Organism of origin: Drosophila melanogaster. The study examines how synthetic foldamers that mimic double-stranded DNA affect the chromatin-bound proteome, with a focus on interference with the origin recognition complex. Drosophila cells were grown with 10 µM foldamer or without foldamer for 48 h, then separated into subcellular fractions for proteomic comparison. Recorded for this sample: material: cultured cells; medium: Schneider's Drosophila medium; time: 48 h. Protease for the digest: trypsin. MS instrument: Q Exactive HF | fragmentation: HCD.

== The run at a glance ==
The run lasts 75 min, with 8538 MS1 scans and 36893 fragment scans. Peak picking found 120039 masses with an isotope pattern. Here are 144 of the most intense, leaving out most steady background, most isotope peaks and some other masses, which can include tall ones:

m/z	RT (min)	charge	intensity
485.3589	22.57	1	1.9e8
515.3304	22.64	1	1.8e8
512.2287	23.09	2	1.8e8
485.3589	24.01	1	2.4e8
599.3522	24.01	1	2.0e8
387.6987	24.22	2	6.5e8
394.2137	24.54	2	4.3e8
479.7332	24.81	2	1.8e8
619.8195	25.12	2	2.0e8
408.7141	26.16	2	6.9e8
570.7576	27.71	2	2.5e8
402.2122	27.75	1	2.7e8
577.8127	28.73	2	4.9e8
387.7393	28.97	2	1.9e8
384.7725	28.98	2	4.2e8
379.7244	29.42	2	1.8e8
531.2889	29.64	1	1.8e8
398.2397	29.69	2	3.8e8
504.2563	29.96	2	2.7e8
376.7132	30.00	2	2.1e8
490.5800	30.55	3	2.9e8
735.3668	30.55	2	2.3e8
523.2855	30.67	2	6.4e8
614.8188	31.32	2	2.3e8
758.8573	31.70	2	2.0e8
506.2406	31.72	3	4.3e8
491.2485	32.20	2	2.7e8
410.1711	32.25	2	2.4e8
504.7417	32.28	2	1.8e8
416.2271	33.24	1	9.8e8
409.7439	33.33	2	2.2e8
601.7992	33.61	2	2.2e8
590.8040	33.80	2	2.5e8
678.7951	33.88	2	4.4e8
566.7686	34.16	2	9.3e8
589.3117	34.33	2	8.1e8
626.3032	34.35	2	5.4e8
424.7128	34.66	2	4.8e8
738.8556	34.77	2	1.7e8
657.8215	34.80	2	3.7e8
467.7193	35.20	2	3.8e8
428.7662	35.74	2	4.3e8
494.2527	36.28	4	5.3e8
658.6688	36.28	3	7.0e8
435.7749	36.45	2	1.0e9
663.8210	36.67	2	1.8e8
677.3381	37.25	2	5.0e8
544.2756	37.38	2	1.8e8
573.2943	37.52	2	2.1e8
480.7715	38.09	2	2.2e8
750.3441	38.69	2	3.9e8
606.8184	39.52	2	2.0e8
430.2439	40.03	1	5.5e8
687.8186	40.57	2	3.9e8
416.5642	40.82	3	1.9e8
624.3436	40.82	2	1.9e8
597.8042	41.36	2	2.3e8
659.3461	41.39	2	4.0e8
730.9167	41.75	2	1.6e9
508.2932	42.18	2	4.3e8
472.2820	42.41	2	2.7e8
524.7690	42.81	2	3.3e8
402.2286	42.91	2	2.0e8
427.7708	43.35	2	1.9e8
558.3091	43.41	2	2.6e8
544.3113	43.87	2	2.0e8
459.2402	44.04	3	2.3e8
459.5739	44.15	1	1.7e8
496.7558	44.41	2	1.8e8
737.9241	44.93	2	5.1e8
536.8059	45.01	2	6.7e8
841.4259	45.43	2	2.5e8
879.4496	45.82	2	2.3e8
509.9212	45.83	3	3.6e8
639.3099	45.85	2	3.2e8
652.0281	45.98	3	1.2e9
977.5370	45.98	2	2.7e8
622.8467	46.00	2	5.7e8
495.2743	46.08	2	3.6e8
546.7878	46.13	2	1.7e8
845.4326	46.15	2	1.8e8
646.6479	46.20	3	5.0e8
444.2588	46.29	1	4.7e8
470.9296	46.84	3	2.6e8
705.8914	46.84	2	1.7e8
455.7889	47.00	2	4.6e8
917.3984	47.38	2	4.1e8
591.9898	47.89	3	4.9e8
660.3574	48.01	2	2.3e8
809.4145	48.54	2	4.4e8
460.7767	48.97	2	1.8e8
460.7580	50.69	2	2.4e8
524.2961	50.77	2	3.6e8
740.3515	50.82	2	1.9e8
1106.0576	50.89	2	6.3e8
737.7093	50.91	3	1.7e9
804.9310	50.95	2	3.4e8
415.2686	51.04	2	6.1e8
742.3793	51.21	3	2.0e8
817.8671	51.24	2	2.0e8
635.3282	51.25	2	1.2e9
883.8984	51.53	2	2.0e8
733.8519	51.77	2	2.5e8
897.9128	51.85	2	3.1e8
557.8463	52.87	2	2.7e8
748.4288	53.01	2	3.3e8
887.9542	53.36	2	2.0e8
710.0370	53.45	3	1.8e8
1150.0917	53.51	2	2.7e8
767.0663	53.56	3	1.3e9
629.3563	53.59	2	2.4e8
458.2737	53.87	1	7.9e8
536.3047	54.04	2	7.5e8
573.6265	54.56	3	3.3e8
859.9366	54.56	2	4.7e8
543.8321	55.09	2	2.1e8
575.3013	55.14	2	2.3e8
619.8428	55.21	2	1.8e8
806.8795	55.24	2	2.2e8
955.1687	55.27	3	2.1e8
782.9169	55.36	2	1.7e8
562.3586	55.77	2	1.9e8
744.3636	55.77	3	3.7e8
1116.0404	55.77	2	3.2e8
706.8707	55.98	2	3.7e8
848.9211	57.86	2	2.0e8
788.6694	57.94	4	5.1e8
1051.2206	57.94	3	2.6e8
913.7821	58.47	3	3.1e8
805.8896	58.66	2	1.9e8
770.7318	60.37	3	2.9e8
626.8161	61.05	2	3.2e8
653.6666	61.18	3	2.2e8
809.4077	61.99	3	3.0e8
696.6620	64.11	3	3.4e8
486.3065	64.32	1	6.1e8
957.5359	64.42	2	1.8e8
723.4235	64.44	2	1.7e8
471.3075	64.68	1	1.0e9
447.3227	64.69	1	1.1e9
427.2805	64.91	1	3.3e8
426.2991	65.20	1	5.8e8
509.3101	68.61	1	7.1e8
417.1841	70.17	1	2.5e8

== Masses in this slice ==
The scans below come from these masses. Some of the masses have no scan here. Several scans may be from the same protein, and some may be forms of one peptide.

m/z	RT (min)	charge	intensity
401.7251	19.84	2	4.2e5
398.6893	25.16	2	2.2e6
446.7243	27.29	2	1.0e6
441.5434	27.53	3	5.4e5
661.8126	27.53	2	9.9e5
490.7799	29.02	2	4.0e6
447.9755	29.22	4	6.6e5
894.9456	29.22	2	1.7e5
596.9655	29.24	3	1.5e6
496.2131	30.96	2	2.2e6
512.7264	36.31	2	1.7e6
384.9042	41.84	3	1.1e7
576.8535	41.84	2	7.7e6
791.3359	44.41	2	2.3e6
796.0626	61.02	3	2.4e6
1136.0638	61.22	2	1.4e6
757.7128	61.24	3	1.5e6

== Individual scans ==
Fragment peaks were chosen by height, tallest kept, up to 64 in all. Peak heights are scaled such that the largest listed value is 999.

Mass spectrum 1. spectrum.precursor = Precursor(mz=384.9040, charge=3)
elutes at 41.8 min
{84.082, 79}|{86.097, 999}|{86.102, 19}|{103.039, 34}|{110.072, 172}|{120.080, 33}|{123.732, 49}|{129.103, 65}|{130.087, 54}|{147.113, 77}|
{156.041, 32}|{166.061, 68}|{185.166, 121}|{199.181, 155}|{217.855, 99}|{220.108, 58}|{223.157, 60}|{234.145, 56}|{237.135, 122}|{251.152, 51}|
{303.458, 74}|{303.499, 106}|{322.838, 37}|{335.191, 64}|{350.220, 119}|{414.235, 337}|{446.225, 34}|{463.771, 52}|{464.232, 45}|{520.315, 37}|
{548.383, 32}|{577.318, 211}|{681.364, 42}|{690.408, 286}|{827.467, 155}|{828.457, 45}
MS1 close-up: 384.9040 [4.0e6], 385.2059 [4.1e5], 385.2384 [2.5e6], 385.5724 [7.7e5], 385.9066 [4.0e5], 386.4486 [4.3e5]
Peptide call: ILVHLLETSK
ID confidence: 0.99
Next best: -
Protein: V-type proton ATPase subunit H (VhaSFD, Q9V3J1)
What each peak is:
- 84.082: immonium K-NH3
- 86.097: immonium L/I
- 110.072: immonium H
- 129.103: y1-H2O
- 130.087: y1-NH3
- 147.113: y1
- 199.181: a2
- 223.157: HL-CO internal
- 234.145: y2
- 237.135: VH internal
- 251.152: HL internal
- 335.191: y3
- 350.220: LVH internal
- 414.235: y7^2
- 446.225: y4-H2O
- 463.771: y8^2
- 464.232: y4
- 520.315: y9^2
- 577.318: y5
- 690.408: y6
- 827.467: y7

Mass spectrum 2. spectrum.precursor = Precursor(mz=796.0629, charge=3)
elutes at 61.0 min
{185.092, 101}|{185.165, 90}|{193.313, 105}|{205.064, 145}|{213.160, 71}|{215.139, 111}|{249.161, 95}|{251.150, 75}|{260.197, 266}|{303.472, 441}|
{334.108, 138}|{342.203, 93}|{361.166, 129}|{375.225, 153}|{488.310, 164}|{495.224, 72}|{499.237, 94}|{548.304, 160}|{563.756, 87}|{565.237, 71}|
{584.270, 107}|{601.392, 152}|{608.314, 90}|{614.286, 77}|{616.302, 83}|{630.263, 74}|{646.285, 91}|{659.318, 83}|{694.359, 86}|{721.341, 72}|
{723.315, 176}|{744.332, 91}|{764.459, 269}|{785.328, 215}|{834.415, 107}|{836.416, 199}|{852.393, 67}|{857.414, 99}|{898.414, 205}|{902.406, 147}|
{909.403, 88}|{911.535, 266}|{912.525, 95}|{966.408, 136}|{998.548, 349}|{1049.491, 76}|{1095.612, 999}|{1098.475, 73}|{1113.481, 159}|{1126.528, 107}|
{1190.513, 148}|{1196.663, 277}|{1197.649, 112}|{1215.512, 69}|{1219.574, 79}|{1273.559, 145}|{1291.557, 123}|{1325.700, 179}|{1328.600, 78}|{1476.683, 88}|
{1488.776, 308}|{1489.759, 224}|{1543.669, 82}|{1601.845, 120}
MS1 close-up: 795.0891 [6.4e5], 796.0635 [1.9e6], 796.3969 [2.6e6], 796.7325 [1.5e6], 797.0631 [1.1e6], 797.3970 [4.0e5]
Peptide call: M(+15.99)GENSIHIYETPSFYLLDLK
ID confidence: 0.99
Next best: -
Protein: Eukaryotic translation initiation factor 3 subunit B (eIF3b, Q0E940)
What each peak is:
- 185.092: PS internal
- 205.064: b2
- 251.150: IH internal
- 260.197: y2
- 334.108: b3
- 342.203: LLD internal
- 375.225: y3
- 488.310: y4
- 495.224: PSFY internal
- 548.304: y9^2
- 584.270: b6-CH4SO
- 601.392: y5
- 608.314: PSFYL internal
- 630.263: b6-H2O
- 646.285: b11^2
- 764.459: y6
- 785.328: b7
- 834.415: b8-CH4SO
- 898.414: b8
- 911.535: y7
- 998.548: y8
- 1095.612: y9
- 1190.513: b10
- 1196.663: y10
- 1273.559: b11-H2O
- 1291.557: b11
- 1325.700: y11
- 1488.776: y12
- 1601.845: y13

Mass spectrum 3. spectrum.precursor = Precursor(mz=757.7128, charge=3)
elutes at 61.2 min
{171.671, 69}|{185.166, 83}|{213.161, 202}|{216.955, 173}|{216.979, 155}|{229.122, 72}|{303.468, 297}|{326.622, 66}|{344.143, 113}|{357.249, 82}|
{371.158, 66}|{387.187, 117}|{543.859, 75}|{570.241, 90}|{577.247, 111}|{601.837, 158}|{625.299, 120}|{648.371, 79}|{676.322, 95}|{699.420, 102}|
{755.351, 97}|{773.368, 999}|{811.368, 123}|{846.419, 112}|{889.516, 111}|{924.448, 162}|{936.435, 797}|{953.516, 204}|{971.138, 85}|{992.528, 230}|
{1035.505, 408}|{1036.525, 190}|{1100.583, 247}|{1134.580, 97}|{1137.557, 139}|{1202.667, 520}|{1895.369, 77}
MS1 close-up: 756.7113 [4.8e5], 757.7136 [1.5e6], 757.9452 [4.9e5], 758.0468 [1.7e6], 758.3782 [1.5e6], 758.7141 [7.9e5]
Peptide call: LFSNYGEIVNVVYPVDEEGK
ID confidence: 0.90
Next best: -
Protein: Eukaryotic translation initiation factor 3 subunit B (eIF3b, Q0E940)
What each peak is:
- 185.166: IV-CO internal
- 213.161: IV internal
- 387.187: y7^2
- 570.241: PVDEE internal
- 577.247: y5
- 625.299: b5
- 676.322: y6
- 755.351: y7-H2O
- 773.368: y7
- 811.368: b7
- 924.448: b8
- 936.435: y8
- 1035.505: y9
- 1134.580: y10
- 1137.557: b10

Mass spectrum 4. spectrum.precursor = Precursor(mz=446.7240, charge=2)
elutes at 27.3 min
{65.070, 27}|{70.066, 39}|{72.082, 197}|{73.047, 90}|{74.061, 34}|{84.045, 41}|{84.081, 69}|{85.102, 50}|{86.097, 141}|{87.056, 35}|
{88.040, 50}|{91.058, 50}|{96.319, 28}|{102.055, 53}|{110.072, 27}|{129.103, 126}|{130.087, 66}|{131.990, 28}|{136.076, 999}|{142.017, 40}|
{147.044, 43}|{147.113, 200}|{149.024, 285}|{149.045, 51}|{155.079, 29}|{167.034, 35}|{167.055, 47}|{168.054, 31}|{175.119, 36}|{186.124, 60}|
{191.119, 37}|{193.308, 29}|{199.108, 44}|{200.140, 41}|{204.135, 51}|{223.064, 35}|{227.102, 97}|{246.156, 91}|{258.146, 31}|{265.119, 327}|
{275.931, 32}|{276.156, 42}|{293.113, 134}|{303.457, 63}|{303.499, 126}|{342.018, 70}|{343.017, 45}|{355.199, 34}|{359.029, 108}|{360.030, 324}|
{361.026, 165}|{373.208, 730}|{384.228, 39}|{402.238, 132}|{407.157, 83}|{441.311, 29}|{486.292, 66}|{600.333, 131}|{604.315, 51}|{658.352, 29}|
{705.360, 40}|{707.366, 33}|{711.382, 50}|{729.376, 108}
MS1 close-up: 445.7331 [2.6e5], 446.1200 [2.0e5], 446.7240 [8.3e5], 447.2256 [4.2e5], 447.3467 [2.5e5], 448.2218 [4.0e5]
Peptide call: YENIPEK
ID confidence: 0.99
Next best: -
Protein: Eukaryotic translation initiation factor 3 subunit B (eIF3b, Q0E940)
What each peak is:
- 70.066: immonium P
- 84.045: immonium E-H2O
- 84.081: immonium K-NH3
- 86.097: immonium L/I
- 87.056: immonium N
- 102.055: immonium E
- 129.103: y1-H2O
- 130.087: y1-NH3
- 136.076: immonium Y
- 147.113: y1
- 199.108: PE-CO internal
- 227.102: PE internal
- 258.146: y2-H2O
- 265.119: a2
- 276.156: y2
- 293.113: b2
- 355.199: y3-H2O
- 373.208: y3
- 407.157: b3
- 486.292: y4
- 600.333: y5
- 729.376: y6

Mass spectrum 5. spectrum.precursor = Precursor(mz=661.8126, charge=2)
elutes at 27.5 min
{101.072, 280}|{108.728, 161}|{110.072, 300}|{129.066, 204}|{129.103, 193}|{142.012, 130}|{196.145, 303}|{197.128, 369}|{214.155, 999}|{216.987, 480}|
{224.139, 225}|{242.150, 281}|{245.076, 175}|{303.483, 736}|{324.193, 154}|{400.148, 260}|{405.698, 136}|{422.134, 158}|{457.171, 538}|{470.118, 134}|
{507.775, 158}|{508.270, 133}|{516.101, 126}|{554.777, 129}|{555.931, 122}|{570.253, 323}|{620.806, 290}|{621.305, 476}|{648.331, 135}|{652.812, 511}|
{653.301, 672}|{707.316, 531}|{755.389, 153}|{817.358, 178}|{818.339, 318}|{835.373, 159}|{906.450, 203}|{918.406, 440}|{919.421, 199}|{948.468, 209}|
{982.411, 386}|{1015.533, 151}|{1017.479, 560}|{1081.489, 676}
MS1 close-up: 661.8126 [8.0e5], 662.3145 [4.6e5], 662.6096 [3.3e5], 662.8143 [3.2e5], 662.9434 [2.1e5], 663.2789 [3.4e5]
Peptide call: QIVM(+15.99)QHLGHED
ID confidence: 0.99
Next best: -
Protein: V-type proton ATPase subunit H (VhaSFD, Q9V3J1)
What each peak is:
- 101.072: a1
- 110.072: immonium H
- 214.155: a2
- 224.139: b2-H2O
- 242.150: b2
- 245.076: y2-H2O
- 324.193: b3-NH3
- 400.148: y3
- 457.171: y4
- 570.253: y5
- 652.812: p-H2O^2
- 653.301: p-NH3^2
- 707.316: y6
- 817.358: y7-H2O
- 835.373: y7
- 906.450: b8-NH3
- 918.406: y8-CH4SO
- 982.411: y8
- 1017.479: y9-CH4SO
- 1081.489: y9

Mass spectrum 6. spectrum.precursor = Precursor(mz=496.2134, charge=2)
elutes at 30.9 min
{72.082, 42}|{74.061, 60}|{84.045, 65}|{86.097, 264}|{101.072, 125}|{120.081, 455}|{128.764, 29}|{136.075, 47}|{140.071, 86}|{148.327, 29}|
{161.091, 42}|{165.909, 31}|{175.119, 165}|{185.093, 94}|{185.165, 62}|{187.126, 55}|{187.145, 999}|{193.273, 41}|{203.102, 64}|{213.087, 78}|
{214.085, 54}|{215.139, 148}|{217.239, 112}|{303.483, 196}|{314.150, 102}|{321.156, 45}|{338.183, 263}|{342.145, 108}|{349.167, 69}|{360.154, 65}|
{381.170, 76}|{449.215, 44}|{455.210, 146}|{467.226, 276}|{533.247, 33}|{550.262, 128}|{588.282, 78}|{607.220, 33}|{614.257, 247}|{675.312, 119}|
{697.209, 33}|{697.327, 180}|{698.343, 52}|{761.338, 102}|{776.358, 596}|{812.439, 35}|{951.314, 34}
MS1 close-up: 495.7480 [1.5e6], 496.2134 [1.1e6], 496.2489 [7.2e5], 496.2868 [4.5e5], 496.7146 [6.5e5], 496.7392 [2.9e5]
Peptide call: ETFM(+15.99)EYR
ID confidence: 0.99
Next best: -
Protein: Eukaryotic translation initiation factor 3 subunit B (eIF3b, Q0E940)
What each peak is:
- 74.061: immonium T
- 84.045: immonium E-H2O
- 120.081: immonium F
- 136.075: immonium Y
- 175.119: y1
- 203.102: a2
- 213.087: b2-H2O
- 321.156: y2-NH3
- 338.183: y2
- 349.167: y5-CH4SO^2
- 360.154: b3-H2O
- 381.170: y5^2
- 449.215: y3-H2O
- 467.226: y3
- 550.262: y4-CH4SO
- 614.257: y4
- 697.327: y5-CH4SO
- 761.338: y5

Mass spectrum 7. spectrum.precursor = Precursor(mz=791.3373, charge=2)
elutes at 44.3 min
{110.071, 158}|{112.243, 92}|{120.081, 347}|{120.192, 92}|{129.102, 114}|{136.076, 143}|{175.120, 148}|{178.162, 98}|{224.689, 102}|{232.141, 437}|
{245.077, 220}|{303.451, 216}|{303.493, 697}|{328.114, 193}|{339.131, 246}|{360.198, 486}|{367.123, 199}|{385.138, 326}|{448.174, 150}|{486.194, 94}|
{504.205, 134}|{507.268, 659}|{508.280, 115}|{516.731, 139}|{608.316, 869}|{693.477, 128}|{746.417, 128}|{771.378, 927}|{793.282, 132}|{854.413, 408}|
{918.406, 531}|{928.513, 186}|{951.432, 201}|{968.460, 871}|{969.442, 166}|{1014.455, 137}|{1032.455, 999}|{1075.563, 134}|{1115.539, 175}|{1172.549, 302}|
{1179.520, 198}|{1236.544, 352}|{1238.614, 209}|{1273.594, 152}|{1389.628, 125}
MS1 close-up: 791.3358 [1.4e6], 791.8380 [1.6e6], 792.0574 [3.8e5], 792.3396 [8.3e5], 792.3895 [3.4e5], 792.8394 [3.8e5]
Peptide call: EDTGFNM(+15.99)YTFQGR
ID confidence: 0.99
Next best: -
Protein: Eukaryotic translation initiation factor 3 subunit B (eIF3b, Q0E940)
What each peak is:
- 120.081: immonium F
- 136.076: immonium Y
- 175.120: y1
- 232.141: y2
- 245.077: b2
- 328.114: b3-H2O
- 360.198: y3
- 385.138: b4-H2O
- 507.268: y4
- 516.731: y8^2
- 608.316: y5
- 771.378: y6
- 793.282: b7-H2O
- 854.413: y7-CH4SO
- 918.406: y7
- 968.460: y8-CH4SO
- 1014.455: y8-H2O
- 1032.455: y8
- 1172.549: y10-CH4SO
- 1179.520: y9
- 1236.544: y10
- 1273.594: y11-CH4SO

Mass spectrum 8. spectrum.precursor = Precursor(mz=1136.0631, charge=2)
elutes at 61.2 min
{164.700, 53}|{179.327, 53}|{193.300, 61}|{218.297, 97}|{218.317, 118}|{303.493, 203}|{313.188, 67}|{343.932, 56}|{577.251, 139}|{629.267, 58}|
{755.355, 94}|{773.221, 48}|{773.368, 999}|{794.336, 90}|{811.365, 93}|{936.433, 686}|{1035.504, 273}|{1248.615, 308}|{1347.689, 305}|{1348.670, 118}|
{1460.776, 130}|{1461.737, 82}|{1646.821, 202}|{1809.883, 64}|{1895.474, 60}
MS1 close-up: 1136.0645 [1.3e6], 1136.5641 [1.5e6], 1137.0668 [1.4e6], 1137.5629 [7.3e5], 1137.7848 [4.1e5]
Same neutral mass as scan 3, in a different charge state and at about the same time. Recurring here: that scan's b7, y5, y7, y8 and y9.
Peptide call: LFSNYGEIVNVVYPVDEEGK
ID confidence: 0.90
Next best: -
Protein: Eukaryotic translation initiation factor 3 subunit B (eIF3b, Q0E940)
What each peak is:
- 313.188: VNV internal
- 577.251: y5
- 755.355: y7-H2O
- 773.368: y7
- 794.336: b7-NH3
- 811.365: b7
- 936.433: y8
- 1035.504: y9
- 1248.615: y11
- 1347.689: y12
- 1460.776: y13
- 1646.821: y15
- 1809.883: b16

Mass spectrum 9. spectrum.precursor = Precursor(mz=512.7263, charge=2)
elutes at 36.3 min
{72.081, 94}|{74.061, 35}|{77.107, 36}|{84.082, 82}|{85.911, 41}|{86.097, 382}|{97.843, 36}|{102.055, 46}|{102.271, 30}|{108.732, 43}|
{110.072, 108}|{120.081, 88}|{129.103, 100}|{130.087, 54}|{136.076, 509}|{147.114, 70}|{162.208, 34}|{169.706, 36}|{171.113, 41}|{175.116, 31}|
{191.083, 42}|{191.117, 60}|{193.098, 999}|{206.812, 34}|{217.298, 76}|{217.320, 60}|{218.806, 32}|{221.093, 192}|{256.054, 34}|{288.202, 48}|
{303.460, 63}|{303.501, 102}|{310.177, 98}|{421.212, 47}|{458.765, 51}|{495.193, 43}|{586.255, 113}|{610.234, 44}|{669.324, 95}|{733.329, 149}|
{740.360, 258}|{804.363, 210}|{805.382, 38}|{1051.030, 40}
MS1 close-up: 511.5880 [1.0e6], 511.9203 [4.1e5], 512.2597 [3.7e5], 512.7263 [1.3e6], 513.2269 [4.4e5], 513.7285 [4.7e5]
Peptide call: GYAFM(+15.99)EYK
ID confidence: 0.99
Next best: -
Protein: Eukaryotic translation initiation factor 3 subunit B (eIF3b, Q0E940)
What each peak is:
- 84.082: immonium K-NH3
- 102.055: immonium E
- 120.081: immonium F
- 129.103: y1-H2O
- 130.087: y1-NH3
- 136.076: immonium Y
- 147.114: y1
- 193.098: a2
- 221.093: b2
- 310.177: y2
- 421.212: y3-H2O
- 495.193: AFM(+15.99)E internal
- 586.255: y4
- 669.324: y5-CH4SO
- 733.329: y5
- 740.360: y6-CH4SO
- 804.363: y6

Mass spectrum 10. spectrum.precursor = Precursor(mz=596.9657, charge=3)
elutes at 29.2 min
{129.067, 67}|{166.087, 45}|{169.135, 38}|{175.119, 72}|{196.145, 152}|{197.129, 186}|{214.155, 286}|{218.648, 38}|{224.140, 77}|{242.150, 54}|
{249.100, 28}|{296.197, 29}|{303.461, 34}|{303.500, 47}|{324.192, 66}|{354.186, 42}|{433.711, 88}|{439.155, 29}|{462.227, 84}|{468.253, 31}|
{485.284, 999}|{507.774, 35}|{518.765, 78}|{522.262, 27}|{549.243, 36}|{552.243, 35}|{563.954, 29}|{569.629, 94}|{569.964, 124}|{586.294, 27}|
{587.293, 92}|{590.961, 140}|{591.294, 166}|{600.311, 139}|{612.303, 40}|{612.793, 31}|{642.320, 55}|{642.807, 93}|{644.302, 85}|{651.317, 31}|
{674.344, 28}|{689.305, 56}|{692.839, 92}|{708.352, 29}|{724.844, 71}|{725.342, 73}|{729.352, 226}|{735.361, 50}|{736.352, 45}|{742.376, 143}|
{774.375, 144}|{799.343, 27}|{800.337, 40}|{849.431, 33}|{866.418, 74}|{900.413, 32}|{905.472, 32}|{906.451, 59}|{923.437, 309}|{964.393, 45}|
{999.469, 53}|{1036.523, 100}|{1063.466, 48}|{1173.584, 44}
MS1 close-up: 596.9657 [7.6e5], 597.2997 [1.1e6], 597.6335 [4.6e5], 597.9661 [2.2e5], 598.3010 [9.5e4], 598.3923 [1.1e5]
Against scan 5, the neutral mass is about 466.26 Da heavier. Shared peaks include scan 5's b2. Moved by the same mass: scan 5's y3 to 866.418 (y7 here), y4 to 923.437 (y8 here), y5 to 1036.523 (y9 here), y6 to 1173.584 (y10 here).
Peptide call: QIVM(+15.99)QHLGHEDPNVR
ID confidence: 0.99
Next best: -
Protein: V-type proton ATPase subunit H (VhaSFD, Q9V3J1)
What each peak is:
- 175.119: y1
- 214.155: a2
- 224.140: b2-H2O
- 242.150: b2
- 324.192: b3-NH3
- 433.711: y7^2
- 439.155: GHED internal
- 462.227: y8^2
- 468.253: y4-NH3
- 485.284: y4
- 518.765: y9^2
- 522.262: b9-NH3^2
- 586.294: b10-H2O^2
- 587.293: y10^2
- 590.961: p-H2O^3
- 591.294: p-NH3^3
- 600.311: y5
- 642.320: y11-H2O^2
- 642.807: y11-NH3^2
- 644.302: b11-NH3^2
- 651.317: y11^2
- 692.839: y12-CH4SO^2
- 724.844: y12^2
- 725.342: y12^2+i
- 729.352: y6
- 735.361: b6-H2O
- 736.352: b6-NH3
- 742.376: y13-CH4SO^2
- 774.375: y13^2
- 849.431: b7-NH3
- 866.418: y7
- 905.472: b8-H2O
- 906.451: b8-NH3
- 923.437: y8
- 1036.523: y9
- 1173.584: y10

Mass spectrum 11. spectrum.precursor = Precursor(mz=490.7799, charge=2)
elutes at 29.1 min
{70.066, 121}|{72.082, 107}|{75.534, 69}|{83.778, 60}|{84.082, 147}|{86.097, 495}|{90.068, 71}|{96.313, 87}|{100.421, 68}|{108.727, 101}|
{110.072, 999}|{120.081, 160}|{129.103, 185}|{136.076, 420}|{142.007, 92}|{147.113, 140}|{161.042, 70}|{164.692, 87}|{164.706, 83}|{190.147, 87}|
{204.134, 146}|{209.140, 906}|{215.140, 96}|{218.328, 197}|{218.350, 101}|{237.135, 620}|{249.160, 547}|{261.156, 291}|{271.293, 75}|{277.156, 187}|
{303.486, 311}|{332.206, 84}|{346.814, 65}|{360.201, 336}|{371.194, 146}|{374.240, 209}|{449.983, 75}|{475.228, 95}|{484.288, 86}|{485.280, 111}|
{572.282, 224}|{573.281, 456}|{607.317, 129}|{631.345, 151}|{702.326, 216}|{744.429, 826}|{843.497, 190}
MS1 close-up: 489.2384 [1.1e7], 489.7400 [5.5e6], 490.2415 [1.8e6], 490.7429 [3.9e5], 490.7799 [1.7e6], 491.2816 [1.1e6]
Peptide call: HVLEQLGGK
ID confidence: 0.99
Next best: -
Protein: V-type proton ATPase subunit H (VhaSFD, Q9V3J1)
What each peak is:
- 72.082: immonium V
- 84.082: immonium K-NH3
- 86.097: immonium L/I
- 110.072: immonium H
- 129.103: y1-H2O
- 147.113: y1
- 204.134: y2
- 209.140: a2
- 237.135: b2
- 261.156: y3
- 332.206: b3-H2O
- 371.194: LEQ internal
- 374.240: y4
- 607.317: b5
- 631.345: y6
- 744.429: y7
- 843.497: y8

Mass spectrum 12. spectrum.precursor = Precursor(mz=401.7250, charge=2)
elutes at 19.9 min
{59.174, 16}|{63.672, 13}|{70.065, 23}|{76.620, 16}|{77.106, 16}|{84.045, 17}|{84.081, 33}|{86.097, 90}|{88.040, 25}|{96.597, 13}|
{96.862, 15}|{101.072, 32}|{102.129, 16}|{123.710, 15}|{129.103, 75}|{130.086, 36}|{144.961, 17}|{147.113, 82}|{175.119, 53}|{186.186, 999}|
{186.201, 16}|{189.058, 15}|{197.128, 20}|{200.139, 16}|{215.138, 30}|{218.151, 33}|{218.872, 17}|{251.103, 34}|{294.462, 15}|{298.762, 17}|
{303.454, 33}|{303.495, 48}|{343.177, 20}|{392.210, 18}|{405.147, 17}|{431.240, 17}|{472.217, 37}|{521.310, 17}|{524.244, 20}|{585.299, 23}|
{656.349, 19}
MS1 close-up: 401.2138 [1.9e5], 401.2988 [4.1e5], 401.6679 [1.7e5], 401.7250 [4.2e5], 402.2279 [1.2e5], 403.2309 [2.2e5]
Peptide call: no confident match

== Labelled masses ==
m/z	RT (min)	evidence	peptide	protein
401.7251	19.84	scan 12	no label	-
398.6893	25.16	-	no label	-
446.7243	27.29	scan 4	YENIPEK	eIF3b
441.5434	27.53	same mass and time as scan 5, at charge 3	QIVM(+15.99)QHLGHED	VhaSFD
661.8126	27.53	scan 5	QIVM(+15.99)QHLGHED	VhaSFD
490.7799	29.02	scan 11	HVLEQLGGK	VhaSFD
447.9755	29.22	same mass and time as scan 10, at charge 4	QIVM(+15.99)QHLGHEDPNVR	VhaSFD
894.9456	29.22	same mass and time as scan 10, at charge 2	QIVM(+15.99)QHLGHEDPNVR	VhaSFD
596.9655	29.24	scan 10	QIVM(+15.99)QHLGHEDPNVR	VhaSFD
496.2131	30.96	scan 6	ETFM(+15.99)EYR	eIF3b
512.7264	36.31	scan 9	GYAFM(+15.99)EYK	eIF3b
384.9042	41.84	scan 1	ILVHLLETSK	VhaSFD
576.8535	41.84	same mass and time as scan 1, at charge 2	ILVHLLETSK	VhaSFD
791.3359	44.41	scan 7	EDTGFNM(+15.99)YTFQGR	eIF3b
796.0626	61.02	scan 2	M(+15.99)GENSIHIYETPSFYLLDLK	eIF3b
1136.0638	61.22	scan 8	LFSNYGEIVNVVYPVDEEGK	eIF3b
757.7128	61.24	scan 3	LFSNYGEIVNVVYPVDEEGK	eIF3b

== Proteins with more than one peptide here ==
- Scans 1, 5, 10 and 11: 4 peptides of V-type proton ATPase subunit H (VhaSFD, Q9V3J1). These scans cover residues 372-381 and 405-428 of its 468 residues.
- Scans 2, 3, 4, 6, 7, 8 and 9: 6 peptides of Eukaryotic translation initiation factor 3 subunit B (eIF3b, Q0E940). These scans cover residues 82-101, 104-111, 145-151, 313-332, 558-570 and 636-642 of its 690 residues.